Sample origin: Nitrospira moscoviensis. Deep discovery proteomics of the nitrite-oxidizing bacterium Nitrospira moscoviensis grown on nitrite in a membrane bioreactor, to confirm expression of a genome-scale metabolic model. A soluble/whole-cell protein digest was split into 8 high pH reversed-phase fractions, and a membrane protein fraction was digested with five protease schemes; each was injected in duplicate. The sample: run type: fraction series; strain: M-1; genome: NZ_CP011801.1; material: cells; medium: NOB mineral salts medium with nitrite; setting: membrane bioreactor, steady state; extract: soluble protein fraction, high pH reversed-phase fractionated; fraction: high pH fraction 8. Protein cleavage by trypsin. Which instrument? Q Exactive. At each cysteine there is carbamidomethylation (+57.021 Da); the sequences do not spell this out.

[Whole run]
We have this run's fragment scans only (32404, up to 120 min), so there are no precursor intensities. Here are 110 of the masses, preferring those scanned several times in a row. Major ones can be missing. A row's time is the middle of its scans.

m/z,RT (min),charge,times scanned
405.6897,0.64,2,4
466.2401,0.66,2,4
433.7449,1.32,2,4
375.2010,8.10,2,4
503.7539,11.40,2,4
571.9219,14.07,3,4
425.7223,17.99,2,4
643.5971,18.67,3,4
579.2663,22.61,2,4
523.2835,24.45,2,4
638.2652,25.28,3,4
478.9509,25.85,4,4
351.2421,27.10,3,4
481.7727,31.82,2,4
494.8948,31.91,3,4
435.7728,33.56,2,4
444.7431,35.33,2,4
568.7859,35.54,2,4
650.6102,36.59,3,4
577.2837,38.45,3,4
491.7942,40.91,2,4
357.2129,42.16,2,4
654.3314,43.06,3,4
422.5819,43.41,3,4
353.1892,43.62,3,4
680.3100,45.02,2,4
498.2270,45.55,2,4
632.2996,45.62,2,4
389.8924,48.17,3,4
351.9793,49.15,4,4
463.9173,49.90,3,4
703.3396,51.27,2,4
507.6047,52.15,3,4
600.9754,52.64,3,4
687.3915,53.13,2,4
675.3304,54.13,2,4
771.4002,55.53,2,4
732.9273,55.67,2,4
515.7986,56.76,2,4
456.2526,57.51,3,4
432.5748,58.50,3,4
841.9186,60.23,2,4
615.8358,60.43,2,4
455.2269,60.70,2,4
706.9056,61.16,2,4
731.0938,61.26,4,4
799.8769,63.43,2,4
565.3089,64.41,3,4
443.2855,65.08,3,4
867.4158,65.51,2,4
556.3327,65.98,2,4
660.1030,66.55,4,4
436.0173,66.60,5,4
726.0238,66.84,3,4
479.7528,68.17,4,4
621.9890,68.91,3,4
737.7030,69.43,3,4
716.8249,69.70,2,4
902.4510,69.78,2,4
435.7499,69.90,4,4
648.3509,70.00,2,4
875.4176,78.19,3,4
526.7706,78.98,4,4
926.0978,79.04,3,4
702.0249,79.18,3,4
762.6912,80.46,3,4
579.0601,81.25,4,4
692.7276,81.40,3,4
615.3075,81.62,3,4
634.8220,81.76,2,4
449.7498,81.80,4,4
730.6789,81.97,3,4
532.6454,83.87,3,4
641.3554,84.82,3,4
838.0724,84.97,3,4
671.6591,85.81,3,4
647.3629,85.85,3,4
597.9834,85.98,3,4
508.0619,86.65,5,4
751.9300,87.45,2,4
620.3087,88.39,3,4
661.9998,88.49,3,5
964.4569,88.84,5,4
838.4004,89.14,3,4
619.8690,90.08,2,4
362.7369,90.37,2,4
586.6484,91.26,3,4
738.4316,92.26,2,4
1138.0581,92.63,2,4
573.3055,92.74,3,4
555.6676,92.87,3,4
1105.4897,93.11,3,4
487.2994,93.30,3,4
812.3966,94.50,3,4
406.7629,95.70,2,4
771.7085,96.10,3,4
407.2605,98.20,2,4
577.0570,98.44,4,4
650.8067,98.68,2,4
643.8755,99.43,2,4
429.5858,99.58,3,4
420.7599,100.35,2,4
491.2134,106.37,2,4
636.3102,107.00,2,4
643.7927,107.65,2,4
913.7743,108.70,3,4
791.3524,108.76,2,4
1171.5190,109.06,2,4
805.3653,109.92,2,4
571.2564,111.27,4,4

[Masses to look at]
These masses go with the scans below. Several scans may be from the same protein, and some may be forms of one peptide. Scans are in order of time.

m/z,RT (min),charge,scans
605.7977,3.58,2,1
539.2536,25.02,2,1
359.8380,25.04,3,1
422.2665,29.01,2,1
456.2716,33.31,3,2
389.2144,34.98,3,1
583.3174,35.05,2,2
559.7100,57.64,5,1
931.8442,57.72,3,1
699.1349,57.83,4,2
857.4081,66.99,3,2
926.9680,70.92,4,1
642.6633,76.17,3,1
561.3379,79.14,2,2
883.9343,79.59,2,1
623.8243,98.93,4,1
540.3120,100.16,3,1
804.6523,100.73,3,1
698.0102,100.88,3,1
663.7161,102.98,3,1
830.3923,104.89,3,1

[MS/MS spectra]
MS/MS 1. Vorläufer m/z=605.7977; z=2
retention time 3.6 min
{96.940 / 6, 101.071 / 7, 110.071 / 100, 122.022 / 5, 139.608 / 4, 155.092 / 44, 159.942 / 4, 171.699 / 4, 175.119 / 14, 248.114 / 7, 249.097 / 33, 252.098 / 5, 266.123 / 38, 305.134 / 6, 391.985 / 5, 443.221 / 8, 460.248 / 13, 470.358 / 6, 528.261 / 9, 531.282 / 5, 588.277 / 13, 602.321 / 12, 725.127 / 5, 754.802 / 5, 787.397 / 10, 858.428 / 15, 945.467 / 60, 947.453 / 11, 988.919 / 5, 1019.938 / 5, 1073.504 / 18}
Fragment assignments: 175.119 is y1 +R, 460.248 is y4 +PTS, 531.282 is y5 +A, 602.321 is y6 +A, 787.397 is y8 +GQ, 858.428 is y9 +A, 945.467 is y10 +S, 266.123 is b2 +HQ, 305.134 is b6++, 443.221 is y4-NH3, 528.261 is y11-H2O++, 248.114 is b2-H2O, 249.097 is b2-NH3, 101.071 is imm(Q), 110.071 is imm(H)
Peptide call: HQSAGQAAPTSR, 99%
From: PhoH-like protein (ybeZ, A0A0K2GJL4)

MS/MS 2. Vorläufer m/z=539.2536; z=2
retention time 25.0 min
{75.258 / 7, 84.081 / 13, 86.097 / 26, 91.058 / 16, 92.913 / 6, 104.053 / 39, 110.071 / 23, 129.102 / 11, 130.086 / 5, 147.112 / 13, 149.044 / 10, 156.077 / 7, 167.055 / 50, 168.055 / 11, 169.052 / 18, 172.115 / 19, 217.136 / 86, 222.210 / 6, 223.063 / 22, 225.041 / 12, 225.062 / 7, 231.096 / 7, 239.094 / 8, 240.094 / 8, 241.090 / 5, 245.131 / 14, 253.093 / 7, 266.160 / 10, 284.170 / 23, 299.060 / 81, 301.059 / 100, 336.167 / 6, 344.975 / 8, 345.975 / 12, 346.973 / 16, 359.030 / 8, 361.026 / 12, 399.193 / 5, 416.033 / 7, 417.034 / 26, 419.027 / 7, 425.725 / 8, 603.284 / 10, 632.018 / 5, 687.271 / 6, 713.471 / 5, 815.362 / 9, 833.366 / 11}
Fragment assignments: 147.112 is y1 +K, 284.170 is y2 +H, 399.193 is y3 +D, 603.284 is y5 +GF, 833.366 is y7 +TE, 245.131 is b2 +ML, 129.102 is y1-H2O, 130.086 is y1-NH3, 266.160 is y2-H2O, 815.362 is y7-H2O, 217.136 is a2, 84.081 is imm(K-NH3), 86.097 is imm(L/I), 104.053 is imm(M), 110.071 is imm(H)
Peptide call: MLTEGFDHK, 99%
From: Putative helicase (NITMOv2_3787, A0A0K2GGT4)

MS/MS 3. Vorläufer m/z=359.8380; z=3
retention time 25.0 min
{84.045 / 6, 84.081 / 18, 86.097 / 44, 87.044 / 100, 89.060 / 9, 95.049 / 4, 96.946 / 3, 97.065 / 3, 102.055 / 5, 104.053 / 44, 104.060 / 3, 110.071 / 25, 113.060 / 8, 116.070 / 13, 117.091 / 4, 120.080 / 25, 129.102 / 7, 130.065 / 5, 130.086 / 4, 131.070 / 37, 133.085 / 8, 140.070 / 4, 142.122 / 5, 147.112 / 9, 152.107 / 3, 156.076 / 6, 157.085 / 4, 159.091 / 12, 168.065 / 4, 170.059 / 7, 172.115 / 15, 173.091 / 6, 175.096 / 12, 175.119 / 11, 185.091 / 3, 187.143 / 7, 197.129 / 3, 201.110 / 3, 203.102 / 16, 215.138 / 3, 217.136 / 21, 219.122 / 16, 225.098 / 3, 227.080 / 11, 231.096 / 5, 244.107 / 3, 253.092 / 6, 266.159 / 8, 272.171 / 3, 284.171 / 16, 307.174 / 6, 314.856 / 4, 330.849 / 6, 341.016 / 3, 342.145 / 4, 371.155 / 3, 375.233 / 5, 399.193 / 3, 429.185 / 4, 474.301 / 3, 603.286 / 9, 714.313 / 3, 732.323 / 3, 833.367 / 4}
Same neutral mass as scan 2, at another charge and at about the same time. The peaks in common include scan 2's y1, y2, y3, y5 and y7.
Fragment assignments: 147.112 is y1 +K, 284.171 is y2 +H, 399.193 is y3 +D, 603.286 is y5 +GF, 732.323 is y6 +E, 833.367 is y7 +T, 129.102 is y1-H2O, 130.086 is y1-NH3, 266.159 is y2-H2O, 714.313 is y6-H2O, 217.136 is a2, 84.045 is imm(E-H2O), 84.081 is imm(K-NH3), 86.097 is imm(L/I), 102.055 is imm(E), 104.053 is imm(M), 110.071 is imm(H), 120.080 is imm(F)
Peptide call: MLTEGFDHK, 99%
From: Putative helicase (NITMOv2_3787, A0A0K2GGT4)

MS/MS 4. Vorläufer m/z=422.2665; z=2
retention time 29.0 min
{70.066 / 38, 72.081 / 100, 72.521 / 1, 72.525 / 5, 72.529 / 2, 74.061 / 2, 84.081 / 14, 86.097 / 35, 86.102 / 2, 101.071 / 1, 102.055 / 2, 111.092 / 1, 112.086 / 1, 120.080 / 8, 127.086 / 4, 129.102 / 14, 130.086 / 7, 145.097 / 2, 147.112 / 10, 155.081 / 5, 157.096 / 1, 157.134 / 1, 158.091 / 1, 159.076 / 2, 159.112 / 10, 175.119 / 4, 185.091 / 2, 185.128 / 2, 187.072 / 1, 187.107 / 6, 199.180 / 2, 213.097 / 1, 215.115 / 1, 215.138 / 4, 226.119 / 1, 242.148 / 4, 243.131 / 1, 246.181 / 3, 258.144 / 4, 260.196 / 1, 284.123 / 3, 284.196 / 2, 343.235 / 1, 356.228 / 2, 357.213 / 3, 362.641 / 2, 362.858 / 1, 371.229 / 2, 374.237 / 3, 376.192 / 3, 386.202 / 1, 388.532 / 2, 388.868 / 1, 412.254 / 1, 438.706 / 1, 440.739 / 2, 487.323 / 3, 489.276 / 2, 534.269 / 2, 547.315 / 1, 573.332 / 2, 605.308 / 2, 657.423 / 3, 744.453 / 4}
Fragment assignments: 147.112 is y1 +K, 246.181 is y2 +V, 374.237 is y3 +Q, 487.323 is y4 +I, 657.423 is y6 +GL, 744.453 is y7 +S, 187.107 is b2 +VS, 357.213 is b4 +GL, 129.102 is y1-H2O, 130.086 is y1-NH3, 356.228 is y3-H2O, 226.119 is b3-H2O, 159.112 is a2, 242.148 is internal IQ, 258.144 is internal SGL, 284.196 is internal GLI, 371.229 is internal SGLI, 412.254 is internal GLIQ, 72.081 is imm(V), 84.081 is imm(K-NH3), 86.097 is imm(L/I), 101.071 is imm(Q)
Peptide call: VSGLIQVK, 99%
From: PhoH-like protein (ybeZ, A0A0K2GJL4)

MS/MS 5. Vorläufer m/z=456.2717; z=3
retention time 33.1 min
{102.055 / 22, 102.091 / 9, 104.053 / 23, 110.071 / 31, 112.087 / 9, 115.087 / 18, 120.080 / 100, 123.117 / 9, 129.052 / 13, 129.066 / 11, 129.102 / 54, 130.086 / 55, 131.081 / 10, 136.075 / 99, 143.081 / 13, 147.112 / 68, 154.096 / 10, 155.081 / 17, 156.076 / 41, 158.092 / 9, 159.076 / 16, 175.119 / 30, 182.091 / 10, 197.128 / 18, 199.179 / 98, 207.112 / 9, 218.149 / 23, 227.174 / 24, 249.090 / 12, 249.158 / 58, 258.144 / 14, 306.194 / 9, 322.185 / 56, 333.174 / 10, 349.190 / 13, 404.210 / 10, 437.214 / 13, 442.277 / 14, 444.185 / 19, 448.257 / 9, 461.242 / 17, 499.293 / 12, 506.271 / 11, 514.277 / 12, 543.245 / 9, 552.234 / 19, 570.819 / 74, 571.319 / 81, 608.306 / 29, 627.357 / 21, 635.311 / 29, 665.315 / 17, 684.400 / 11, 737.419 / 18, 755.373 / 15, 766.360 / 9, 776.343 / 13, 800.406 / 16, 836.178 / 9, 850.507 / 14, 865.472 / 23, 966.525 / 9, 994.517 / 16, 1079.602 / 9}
Fragment assignments: 147.112 is y1 +K, 333.174 is y3 +GE, 404.210 is y4 +A, 800.406 is y8, 514.277 is y10++ +AR, 570.819 is y11++ +L, 627.357 is y12++ +I, 227.174 is b2 +II, 129.102 is y1-H2O, 130.086 is y1-NH3, 258.144 is y2-H2O, 199.179 is a2, 102.055 is imm(E), 112.087 is imm(R-NH3), 571.319 is y11++ iso1
Peptide call: IILARPAVEAGEK, 99%
From: PhoH-like protein (ybeZ, A0A0K2GJL4)

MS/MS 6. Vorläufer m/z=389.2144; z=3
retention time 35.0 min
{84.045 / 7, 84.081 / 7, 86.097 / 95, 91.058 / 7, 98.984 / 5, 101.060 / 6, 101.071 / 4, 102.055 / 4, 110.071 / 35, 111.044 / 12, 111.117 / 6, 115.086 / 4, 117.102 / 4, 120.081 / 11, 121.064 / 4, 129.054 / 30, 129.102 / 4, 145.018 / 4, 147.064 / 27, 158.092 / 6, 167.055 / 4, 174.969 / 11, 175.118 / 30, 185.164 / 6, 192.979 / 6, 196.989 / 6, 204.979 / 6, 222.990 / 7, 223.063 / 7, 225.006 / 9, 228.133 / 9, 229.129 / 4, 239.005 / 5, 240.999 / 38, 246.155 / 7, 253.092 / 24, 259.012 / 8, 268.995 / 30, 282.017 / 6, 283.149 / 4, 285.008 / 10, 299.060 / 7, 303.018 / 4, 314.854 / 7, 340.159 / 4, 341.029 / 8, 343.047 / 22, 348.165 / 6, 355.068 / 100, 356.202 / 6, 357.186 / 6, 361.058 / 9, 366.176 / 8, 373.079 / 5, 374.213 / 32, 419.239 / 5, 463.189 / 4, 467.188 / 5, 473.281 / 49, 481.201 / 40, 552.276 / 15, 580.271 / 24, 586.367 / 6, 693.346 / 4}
Fragment assignments: 175.118 is y1 +R, 246.155 is y2 +A, 374.213 is y3 +Q, 473.281 is y4 +V, 586.367 is y5 +I, 253.092 is b2 +HD, 366.176 is b3 +L, 481.201 is b4 +D, 580.271 is b5 +V, 693.346 is b6 +I, 158.092 is y1-NH3, 229.129 is y2-NH3, 356.202 is y3-H2O, 357.186 is y3-NH3, 348.165 is b3-H2O, 463.189 is b4-H2O, 552.276 is a5, 228.133 is internal VQ, 84.045 is imm(Q-NH3), 86.097 is imm(L/I), 101.071 is imm(Q), 110.071 is imm(H)
Peptide call: HDLDVIVQAR, 99%
From: Putative helicase (NITMOv2_3787, A0A0K2GGT4)

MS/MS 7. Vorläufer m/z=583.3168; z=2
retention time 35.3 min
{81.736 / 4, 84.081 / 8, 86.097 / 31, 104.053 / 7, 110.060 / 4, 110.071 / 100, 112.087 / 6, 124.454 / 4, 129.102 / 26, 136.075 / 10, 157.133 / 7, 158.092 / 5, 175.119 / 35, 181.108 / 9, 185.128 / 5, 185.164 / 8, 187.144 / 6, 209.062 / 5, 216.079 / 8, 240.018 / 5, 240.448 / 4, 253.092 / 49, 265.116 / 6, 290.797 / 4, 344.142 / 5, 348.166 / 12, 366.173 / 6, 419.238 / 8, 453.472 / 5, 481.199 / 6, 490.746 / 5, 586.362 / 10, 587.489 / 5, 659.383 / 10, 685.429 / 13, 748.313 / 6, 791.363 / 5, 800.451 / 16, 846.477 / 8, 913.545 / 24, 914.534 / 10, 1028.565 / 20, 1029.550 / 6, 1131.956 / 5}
The same neutral mass as scan 6, in a different charge state and at about the same time. The peaks in common include scan 6's b2, b3, b4, y1 and y5.
Fragment assignments: 175.119 is y1 +R, 586.362 is y5, 685.429 is y6 +V, 800.451 is y7 +D, 913.545 is y8 +L, 1028.565 is y9 +D, 253.092 is b2 +HD, 366.173 is b3 +L, 481.199 is b4 +D, 158.092 is y1-NH3, 348.166 is b3-H2O, 344.142 is internal DLD, 86.097 is imm(L/I), 110.071 is imm(H), 112.087 is imm(R-NH3)
Peptide call: HDLDVIVQAR, 99%
From: Putative helicase (NITMOv2_3787, A0A0K2GGT4)

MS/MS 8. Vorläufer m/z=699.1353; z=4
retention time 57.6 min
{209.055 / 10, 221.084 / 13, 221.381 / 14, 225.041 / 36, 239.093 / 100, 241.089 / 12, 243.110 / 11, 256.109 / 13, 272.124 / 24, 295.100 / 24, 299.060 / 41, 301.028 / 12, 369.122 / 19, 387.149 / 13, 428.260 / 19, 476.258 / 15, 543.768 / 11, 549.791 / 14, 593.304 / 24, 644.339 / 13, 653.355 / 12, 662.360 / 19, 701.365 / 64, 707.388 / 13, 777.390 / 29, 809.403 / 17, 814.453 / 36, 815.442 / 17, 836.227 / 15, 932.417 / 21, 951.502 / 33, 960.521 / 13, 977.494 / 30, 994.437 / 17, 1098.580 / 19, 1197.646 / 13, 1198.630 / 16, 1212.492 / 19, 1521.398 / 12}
Fragment assignments: 644.339 is y6, 701.365 is y7 +G, 814.453 is y8 +L, 951.502 is y9 +H, 476.258 is y9++, 1098.580 is y10 +F, 549.791 is y10++, 1197.646 is y11 +V, 272.124 is internal PSS
Peptide call: AIKPSSPGHPLNQAVVVFHLGGNVAQR, 60% / none of these, 40%
From: Putative helicase (NITMOv2_3787, A0A0K2GGT4), if the peptide is right

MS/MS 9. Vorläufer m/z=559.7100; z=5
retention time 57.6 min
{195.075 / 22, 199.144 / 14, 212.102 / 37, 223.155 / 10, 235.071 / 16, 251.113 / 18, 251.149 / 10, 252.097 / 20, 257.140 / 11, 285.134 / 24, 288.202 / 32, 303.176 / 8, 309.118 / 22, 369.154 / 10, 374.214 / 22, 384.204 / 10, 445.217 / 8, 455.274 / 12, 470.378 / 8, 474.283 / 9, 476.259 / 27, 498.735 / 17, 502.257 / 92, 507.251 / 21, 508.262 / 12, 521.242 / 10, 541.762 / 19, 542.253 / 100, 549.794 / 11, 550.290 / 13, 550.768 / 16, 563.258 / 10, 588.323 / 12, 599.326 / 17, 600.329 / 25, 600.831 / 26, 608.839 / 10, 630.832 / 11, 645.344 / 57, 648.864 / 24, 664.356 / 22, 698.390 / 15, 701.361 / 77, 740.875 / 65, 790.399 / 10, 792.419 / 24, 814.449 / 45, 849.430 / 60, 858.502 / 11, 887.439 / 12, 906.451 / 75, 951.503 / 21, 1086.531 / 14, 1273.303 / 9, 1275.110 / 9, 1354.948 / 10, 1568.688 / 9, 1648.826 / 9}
Fragment assignments: 303.176 is y2 +QR, 374.214 is y3 +A, 701.361 is y7, 814.449 is y8 +L, 951.503 is y9 +H, 476.259 is y9++, 549.794 is y10++ +F, 599.326 is y11++ +V, 648.864 is y12++ +V, 698.390 is y13++ +V, 600.329 is b12++, 664.356 is b13++ +Q, 455.274 is y4-H2O, 384.204 is internal VFH, 563.258 is internal PSSPGH, 550.290 is y10++ iso1, 600.831 is b12++ iso1
Peptide call: AIKPSSPGHPLNQAVVVFHLGGNVAQR at M+1, 90%
From: Putative helicase (NITMOv2_3787, A0A0K2GGT4)

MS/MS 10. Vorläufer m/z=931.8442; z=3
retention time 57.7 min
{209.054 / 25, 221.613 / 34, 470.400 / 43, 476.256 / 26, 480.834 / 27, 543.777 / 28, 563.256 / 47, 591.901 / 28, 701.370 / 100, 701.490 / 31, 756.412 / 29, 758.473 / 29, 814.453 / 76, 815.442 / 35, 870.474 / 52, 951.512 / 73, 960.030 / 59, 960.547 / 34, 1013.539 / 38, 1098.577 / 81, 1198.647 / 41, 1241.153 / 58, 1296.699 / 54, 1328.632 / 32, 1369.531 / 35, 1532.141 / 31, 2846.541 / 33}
Fragment assignments: 701.370 is y7, 814.453 is y8 +L, 951.512 is y9 +H, 476.256 is y9++, 1098.577 is y10 +F, 1296.699 is y12 +VV, 960.030 is y18++, 1241.153 is y24++, 870.474 is y25+++ +K, 563.256 is internal PSSPGH
Peptide call: AIKPSSPGHPLNQAVVVFHLGGNVAQR, 90%
From: Putative helicase (NITMOv2_3787, A0A0K2GGT4)

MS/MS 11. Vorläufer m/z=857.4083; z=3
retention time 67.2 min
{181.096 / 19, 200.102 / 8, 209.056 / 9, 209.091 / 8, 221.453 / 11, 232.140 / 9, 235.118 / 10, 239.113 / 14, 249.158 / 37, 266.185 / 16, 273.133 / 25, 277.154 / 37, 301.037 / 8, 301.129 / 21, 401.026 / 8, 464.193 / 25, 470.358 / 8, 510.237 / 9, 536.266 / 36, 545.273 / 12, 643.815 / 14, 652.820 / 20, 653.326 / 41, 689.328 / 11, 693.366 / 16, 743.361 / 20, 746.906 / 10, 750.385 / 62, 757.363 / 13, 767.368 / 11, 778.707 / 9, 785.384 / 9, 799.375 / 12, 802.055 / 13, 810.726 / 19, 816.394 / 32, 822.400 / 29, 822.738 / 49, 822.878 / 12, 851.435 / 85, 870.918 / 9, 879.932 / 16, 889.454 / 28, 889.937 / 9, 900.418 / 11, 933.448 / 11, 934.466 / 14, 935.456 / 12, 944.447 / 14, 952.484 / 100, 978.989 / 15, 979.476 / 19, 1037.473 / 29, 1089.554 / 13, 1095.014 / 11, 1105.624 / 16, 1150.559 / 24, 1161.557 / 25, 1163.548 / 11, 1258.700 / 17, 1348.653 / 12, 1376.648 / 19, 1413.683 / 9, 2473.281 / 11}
Fragment assignments: no assignments
Peptide call: no confident match

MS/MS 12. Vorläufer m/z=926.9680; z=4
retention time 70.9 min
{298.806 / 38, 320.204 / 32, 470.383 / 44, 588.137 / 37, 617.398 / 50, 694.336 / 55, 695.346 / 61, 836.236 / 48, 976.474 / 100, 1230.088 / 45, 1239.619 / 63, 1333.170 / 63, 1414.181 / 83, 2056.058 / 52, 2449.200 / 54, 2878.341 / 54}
Fragment assignments: 694.336 is y6, 976.474 is y9 +PAN, 1239.619 is y22++, 1414.181 is y25++ +YGE
Peptide call: LVFSSTAAVYGEPAKQPIEERDPLQPANPYGETK at M+2, 60% / none of these, 40%
From: UDP-glucose 4-epimerase (galE, A0A0K2GF41), if the peptide is right

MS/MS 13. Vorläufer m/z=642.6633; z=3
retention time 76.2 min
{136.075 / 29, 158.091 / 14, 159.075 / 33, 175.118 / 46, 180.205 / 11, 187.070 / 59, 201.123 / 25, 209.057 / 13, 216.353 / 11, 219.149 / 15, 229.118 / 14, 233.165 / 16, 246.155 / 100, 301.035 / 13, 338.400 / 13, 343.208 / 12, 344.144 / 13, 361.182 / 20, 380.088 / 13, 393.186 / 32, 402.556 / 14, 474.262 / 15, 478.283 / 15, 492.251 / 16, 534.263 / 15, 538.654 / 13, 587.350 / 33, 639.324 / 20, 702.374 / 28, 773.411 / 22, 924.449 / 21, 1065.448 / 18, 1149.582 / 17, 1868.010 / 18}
Fragment assignments: 175.118 is y1 +R, 246.155 is y2 +A, 361.182 is y3 +D, 474.262 is y4 +L, 587.350 is y5 +L, 702.374 is y6 +D, 773.411 is y7 +A, 187.070 is b2 +DA, 924.449 is b9, 158.091 is y1-NH3, 492.251 is y9-H2O++, 159.075 is a2, 201.123 is internal VE-CO, 229.118 is internal VE, 393.186 is internal PSHA, 639.324 is internal PSHAVF
Peptide call: DAVPSHAVFVEADLLDAR at M+1, 99%
From: UDP-glucose 4-epimerase (galE, A0A0K2GF41)

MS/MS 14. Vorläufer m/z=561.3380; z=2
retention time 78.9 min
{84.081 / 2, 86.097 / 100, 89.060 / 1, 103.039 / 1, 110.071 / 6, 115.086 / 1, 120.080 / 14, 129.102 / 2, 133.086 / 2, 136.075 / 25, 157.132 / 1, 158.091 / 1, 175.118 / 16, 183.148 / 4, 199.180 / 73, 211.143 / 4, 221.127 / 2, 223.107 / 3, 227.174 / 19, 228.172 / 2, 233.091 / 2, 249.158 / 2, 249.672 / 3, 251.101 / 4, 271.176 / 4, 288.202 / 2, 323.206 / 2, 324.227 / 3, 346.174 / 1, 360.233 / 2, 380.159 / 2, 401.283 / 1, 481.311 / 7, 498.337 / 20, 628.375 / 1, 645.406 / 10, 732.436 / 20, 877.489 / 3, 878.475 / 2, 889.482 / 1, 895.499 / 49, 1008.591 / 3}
Fragment assignments: 175.118 is y1 +R, 288.202 is y2 +L, 401.283 is y3 +I, 498.337 is y4 +P, 249.672 is y4++, 645.406 is y5 +F, 323.206 is y5++, 732.436 is y6 +S, 895.499 is y7 +Y, 1008.591 is y8 +I, 227.174 is b2 +LI, 158.091 is y1-NH3, 271.176 is y2-NH3, 481.311 is y4-NH3, 628.375 is y5-NH3, 877.489 is y7-H2O, 878.475 is y7-NH3, 199.180 is a2, 183.148 is internal PI-CO, 211.143 is internal PI, 223.107 is internal YS-CO, 233.091 is internal YS-H2O, 251.101 is internal YS, 324.227 is internal PIL, 86.097 is imm(L/I), 120.080 is imm(F), 136.075 is imm(Y)
Peptide call: LIYSFPILR, 99%
From: Putative helicase (NITMOv2_3787, A0A0K2GGT4)

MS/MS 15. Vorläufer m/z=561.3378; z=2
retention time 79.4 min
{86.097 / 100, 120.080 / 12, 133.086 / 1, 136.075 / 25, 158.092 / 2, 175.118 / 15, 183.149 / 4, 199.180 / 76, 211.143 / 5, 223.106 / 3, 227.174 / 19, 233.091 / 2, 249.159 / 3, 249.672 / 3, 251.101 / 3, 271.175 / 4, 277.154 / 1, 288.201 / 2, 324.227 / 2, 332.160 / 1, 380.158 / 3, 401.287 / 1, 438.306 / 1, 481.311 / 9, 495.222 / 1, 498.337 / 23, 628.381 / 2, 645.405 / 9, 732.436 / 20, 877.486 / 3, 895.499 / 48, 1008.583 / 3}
The same precursor as scan 14 and at about the same time. The peaks in common include scan 14's y2, y3, y4, y4++, y5, y6, y7 and y8.
Fragment assignments: 175.118 is y1 +R, 288.201 is y2 +L, 401.287 is y3 +I, 498.337 is y4 +P, 249.672 is y4++, 645.405 is y5 +F, 732.436 is y6 +S, 895.499 is y7 +Y, 1008.583 is y8 +I, 227.174 is b2 +LI, 158.092 is y1-NH3, 271.175 is y2-NH3, 481.311 is y4-NH3, 628.381 is y5-NH3, 877.486 is y7-H2O, 199.180 is a2, 183.149 is internal PI-CO, 211.143 is internal PI, 223.106 is internal YS-CO, 233.091 is internal YS-H2O, 249.159 is internal IY-CO, 251.101 is internal YS, 277.154 is internal IY, 324.227 is internal PIL, 332.160 is internal SFP, 495.222 is internal YSFP, 86.097 is imm(L/I), 120.080 is imm(F), 136.075 is imm(Y)
Peptide call: LIYSFPILR, 99%
From: Putative helicase (NITMOv2_3787, A0A0K2GGT4)

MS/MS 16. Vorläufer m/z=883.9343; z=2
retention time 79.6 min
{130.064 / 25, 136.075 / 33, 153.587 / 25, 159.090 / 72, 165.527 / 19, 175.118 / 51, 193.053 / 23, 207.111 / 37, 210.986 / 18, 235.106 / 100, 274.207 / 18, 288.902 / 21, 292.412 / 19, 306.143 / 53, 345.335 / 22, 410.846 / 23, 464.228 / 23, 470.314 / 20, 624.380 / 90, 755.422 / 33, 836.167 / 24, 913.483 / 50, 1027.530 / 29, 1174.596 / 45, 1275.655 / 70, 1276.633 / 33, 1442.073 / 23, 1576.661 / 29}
Fragment assignments: 175.118 is y1 +R, 624.380 is y6, 755.422 is y7 +M, 913.483 is y9 +GT, 1027.530 is y10 +N, 1174.596 is y11 +F, 1275.655 is y12 +T, 235.106 is b2 +YA, 306.143 is b3 +A, 207.111 is a2, 136.075 is imm(Y), 159.090 is imm(W)
Peptide call: YAAWTFNGTMPGPVVR, 99%
From: Copper-containing nitrite reductase (NITMOv2_3200, A0A0K2GFH4)

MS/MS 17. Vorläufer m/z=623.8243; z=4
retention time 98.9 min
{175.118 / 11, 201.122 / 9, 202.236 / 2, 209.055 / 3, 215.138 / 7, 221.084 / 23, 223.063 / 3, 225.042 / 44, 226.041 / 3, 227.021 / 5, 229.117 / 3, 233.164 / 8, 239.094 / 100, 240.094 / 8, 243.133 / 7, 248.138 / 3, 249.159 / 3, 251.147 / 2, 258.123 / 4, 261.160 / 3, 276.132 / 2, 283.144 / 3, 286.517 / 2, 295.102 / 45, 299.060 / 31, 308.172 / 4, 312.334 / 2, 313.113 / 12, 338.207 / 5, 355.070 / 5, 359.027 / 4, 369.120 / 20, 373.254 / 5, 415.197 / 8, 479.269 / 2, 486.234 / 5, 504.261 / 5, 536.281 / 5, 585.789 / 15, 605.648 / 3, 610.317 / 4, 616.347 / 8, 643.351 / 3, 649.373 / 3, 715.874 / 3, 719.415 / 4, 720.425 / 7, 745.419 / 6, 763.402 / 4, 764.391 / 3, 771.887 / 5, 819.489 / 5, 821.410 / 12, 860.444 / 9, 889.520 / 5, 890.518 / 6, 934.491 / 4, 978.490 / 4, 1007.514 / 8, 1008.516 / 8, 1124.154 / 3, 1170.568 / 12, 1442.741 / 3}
Fragment assignments: 175.118 is y1 +R, 373.254 is y3 +VV, 745.419 is y6 +EKD, 860.444 is y7 +D, 1007.514 is y8 +F, 504.261 is y8++, 1170.568 is y9 +Y, 585.789 is y9++, 715.874 is y11++ +FI, 229.117 is b2 +DI, 536.281 is b5 +LHG, 649.373 is b6 +I, 764.391 is b7 +D, 821.410 is b8 +G, 934.491 is b9 +I, 201.122 is a2, 308.172 is internal LHG, 1008.516 is y8 iso1
Peptide call: DILHGIDGIQFIYFDEKDVVR, 99%
From: PhoH-like protein (ybeZ, A0A0K2GJL4)

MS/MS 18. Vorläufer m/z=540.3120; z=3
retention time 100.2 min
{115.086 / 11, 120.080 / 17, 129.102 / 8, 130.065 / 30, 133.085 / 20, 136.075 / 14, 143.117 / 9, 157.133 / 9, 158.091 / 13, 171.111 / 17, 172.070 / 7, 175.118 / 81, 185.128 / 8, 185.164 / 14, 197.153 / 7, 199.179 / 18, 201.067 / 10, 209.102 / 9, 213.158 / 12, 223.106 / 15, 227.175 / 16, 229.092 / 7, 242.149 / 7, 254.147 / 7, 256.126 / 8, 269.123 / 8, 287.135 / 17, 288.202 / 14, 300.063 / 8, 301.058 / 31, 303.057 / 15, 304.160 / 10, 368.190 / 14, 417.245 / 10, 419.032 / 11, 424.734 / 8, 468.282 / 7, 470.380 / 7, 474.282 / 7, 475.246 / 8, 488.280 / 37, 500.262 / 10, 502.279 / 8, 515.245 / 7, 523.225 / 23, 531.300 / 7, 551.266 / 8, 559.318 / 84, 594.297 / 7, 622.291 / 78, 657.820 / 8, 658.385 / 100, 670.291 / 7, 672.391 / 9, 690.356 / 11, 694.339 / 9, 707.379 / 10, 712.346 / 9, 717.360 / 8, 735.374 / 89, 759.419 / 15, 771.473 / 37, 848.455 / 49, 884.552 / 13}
Fragment assignments: 175.118 is y1 +R, 304.160 is y2 +E, 417.245 is y3 +L, 488.280 is y4 +A, 559.318 is y5 +A, 658.385 is y6 +V, 771.473 is y7 +I, 884.552 is y8 +L, 209.102 is b2 +AH, 523.225 is b6, 622.291 is b7 +V, 735.374 is b8 +L, 368.190 is b8++, 848.455 is b9 +L, 424.734 is b9++, 158.091 is y1-NH3, 287.135 is y2-NH3, 717.360 is b8-H2O, 594.297 is a7, 707.379 is a8, 143.117 is internal AV-CO, 157.133 is internal AL-CO, 171.111 is internal AV, 185.128 is internal AL, 185.164 is internal VL-CO, 199.179 is internal LL-CO, 213.158 is internal VL, 227.175 is internal LL, 242.149 is internal VAA
Peptide call: AHGADAVLLIVAALER, 99%
From: Indole-3-glycerol phosphate synthase (trpC, A0A0K2GCM6)

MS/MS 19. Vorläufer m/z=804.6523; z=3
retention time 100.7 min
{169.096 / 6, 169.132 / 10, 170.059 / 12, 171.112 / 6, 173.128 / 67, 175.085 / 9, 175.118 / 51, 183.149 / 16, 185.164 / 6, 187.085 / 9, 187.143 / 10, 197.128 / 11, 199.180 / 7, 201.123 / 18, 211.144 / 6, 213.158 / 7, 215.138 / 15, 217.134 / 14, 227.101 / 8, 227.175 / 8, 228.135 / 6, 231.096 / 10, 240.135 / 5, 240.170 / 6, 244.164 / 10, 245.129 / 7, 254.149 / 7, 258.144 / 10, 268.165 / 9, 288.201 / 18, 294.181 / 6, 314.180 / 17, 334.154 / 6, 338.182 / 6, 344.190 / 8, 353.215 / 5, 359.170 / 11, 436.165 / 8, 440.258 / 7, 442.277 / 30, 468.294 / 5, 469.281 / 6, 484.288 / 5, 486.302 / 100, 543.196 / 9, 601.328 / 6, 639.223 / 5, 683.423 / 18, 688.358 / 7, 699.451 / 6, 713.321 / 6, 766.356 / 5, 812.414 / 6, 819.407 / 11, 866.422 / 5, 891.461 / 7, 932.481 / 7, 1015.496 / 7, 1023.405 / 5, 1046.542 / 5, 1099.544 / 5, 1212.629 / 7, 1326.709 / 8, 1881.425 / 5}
Fragment assignments: no assignments
Peptide call: no confident match

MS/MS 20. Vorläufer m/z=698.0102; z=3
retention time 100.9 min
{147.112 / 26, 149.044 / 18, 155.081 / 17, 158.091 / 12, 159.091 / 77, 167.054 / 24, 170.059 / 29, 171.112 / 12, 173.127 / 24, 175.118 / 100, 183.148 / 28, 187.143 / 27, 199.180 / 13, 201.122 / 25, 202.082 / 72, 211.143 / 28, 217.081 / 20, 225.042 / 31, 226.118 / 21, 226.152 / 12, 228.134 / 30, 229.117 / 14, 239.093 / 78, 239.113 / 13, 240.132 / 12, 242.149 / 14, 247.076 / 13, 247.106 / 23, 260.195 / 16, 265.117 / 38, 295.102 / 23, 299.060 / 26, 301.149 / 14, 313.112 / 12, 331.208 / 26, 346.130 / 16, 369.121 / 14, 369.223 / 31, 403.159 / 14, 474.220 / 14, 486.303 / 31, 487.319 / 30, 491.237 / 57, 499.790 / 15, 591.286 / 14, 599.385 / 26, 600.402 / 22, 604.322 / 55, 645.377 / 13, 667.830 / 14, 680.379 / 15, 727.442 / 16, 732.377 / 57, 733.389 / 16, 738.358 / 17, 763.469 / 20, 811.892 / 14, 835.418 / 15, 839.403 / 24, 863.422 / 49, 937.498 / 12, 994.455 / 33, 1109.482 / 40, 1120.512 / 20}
Fragment assignments: 175.118 is y1 +R, 331.208 is y3 +GV, 491.237 is y4 +C, 604.322 is y5 +L, 732.377 is y6 +Q, 863.422 is y7 +M, 994.455 is y8 +M, 1109.482 is y9 +D, 202.082 is b2 +SN, 301.149 is b3 +V, 158.091 is y1-NH3, 242.149 is internal AGL
Peptide call: SNVQAGLSLLDMMQLCGVR, 90%
From: UDP-glucose 4-epimerase (galE, A0A0K2GF41)

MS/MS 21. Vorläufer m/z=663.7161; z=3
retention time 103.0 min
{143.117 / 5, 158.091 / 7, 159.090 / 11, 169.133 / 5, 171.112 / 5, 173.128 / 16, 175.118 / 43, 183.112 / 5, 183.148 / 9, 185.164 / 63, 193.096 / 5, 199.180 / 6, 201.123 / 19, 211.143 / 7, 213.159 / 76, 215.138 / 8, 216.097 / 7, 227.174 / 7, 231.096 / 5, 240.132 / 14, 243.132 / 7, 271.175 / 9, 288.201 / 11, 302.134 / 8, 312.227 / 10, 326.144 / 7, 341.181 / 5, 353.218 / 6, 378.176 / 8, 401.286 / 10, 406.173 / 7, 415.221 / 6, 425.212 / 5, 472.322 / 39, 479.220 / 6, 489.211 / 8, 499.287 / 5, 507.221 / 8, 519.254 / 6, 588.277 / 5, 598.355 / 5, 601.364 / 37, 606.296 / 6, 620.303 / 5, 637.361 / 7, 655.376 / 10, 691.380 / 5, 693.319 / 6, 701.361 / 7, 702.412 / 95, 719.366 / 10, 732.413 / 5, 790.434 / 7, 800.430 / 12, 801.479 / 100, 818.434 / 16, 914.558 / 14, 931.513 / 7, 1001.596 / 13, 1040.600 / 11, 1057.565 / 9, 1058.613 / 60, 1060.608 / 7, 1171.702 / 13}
Fragment assignments: 175.118 is y1 +R, 288.201 is y2 +L, 401.286 is y3 +L, 472.322 is y4 +A, 601.364 is y5 +E, 702.412 is y6 +T, 801.479 is y7 +V, 914.558 is y8 +I, 1001.596 is y9 +S, 1058.613 is y10 +G, 1171.702 is y11 +I, 213.159 is b2 +VL, 312.227 is b3 +V, 598.355 is b7, 655.376 is b8 +G, 818.434 is b9 +Y, 931.513 is b10 +I, 158.091 is y1-NH3, 271.175 is y2-NH3, 1040.600 is y10-H2O, 637.361 is b8-H2O, 800.430 is b9-H2O, 1057.565 is b12-H2O, 185.164 is a2, 143.117 is internal IG-CO, 171.112 is internal IG, 173.128 is internal VT-CO, 183.112 is internal VT-H2O, 199.180 is internal LL-CO, 201.123 is internal VT, 216.097 is internal TGG, 227.174 is internal LL, 231.096 is internal TE, 302.134 is internal TEA
Peptide call: VLVTGGAGYIGSIVTEALLR, 99%
From: UDP-glucose 4-epimerase (galE, A0A0K2GF41)

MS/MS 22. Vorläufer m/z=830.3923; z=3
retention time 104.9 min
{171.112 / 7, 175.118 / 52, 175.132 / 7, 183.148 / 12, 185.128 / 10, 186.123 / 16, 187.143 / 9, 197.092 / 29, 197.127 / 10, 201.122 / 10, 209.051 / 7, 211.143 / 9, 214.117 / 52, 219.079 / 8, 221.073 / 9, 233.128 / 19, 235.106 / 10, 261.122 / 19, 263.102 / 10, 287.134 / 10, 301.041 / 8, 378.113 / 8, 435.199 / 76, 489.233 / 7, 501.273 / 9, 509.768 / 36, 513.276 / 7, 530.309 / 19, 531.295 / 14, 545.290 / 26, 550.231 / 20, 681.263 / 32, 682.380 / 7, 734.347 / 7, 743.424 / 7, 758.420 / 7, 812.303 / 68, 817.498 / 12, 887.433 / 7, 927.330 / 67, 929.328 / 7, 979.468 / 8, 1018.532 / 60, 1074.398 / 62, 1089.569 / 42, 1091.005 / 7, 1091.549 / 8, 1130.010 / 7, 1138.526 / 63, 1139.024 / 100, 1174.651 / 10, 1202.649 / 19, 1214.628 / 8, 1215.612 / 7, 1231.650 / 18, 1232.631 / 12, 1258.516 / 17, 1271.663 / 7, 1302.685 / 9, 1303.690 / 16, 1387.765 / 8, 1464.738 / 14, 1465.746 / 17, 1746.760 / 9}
Fragment assignments: 175.118 is y1 +R, 435.199 is y3 +ME, 550.231 is y4 +D, 681.263 is y5 +M, 812.303 is y6 +M, 927.330 is y7 +D, 1074.398 is y8 +F, 1258.516 is y10 +AL, 1746.760 is y14, 1138.526 is y18++, 214.117 is b2 +VN, 743.424 is b6, 1231.650 is b10, 1302.685 is b11 +A, 287.134 is y2-NH3, 1130.010 is y18-NH3++, 197.092 is b2-NH3, 1214.628 is b10-NH3, 186.123 is a2, 183.148 is internal PL-CO, 185.128 is internal AL, 211.143 is internal PL, 233.128 is internal PY-CO, 235.106 is internal FD-CO, 261.122 is internal PY, 263.102 is internal FD, 378.113 is internal DMM, 489.233 is internal PLYD, 530.309 is internal PYLR, 1139.024 is y18++ iso1
Peptide call: VNPYLRPLYDALFDMMDMER, 99%
From: PhoH-like protein (ybeZ, A0A0K2GJL4)

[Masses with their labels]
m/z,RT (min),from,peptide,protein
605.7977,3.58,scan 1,HQSAGQAAPTSR,ybeZ
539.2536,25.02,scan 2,MLTEGFDHK,Putative helicase (A0A0K2GGT4)
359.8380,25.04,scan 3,MLTEGFDHK,Putative helicase (A0A0K2GGT4)
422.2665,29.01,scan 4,VSGLIQVK,ybeZ
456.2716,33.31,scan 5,IILARPAVEAGEK,ybeZ
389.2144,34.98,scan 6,HDLDVIVQAR,Putative helicase (A0A0K2GGT4)
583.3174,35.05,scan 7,HDLDVIVQAR,Putative helicase (A0A0K2GGT4)
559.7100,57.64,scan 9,AIKPSSPGHPLNQAVVVFHLGGNVAQR at M+1,Putative helicase (A0A0K2GGT4)
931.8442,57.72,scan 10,AIKPSSPGHPLNQAVVVFHLGGNVAQR,Putative helicase (A0A0K2GGT4)
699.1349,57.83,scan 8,AIKPSSPGHPLNQAVVVFHLGGNVAQR (uncertain),"Putative helicase (A0A0K2GGT4), if the peptide is right"
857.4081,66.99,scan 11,unassigned,-
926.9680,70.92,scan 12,LVFSSTAAVYGEPAKQPIEERDPLQPANPYGETK at M+2 (uncertain),"galE, if the peptide is right"
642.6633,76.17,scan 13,DAVPSHAVFVEADLLDAR at M+1,galE
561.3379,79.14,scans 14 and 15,LIYSFPILR,Putative helicase (A0A0K2GGT4)
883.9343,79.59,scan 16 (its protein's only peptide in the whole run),YAAWTFNGTMPGPVVR,Copper-containing nitrite reductase (A0A0K2GFH4) (rests on one peptide)
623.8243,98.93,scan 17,DILHGIDGIQFIYFDEKDVVR,ybeZ
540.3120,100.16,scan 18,AHGADAVLLIVAALER,trpC
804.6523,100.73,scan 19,unassigned,-
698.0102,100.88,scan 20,SNVQAGLSLLDMMQLCGVR,galE
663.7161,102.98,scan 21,VLVTGGAGYIGSIVTEALLR,galE
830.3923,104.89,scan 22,VNPYLRPLYDALFDMMDMER,ybeZ

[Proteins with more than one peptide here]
- Scans 1, 4, 5, 17 and 22: 5 peptides of PhoH-like protein (ybeZ, A0A0K2GJL4). These scans cover residues 164-176, 188-207, 277-305 and 319-330 of its 359 residues.
- Scans 2, 3, 6, 7, 9, 10, 14 and 15: 4 peptides of Putative helicase (NITMOv2_3787, A0A0K2GGT4). These scans cover residues 195-203, 333-351 and 378-404 of its 593 residues. Scan 8 may belong here too.
- Scans 13, 20 and 21: 3 peptides of UDP-glucose 4-epimerase (galE, A0A0K2GF41). These scans cover residues 3-22, 39-56 and 92-110 of its 328 residues. Scan 12 may belong here too.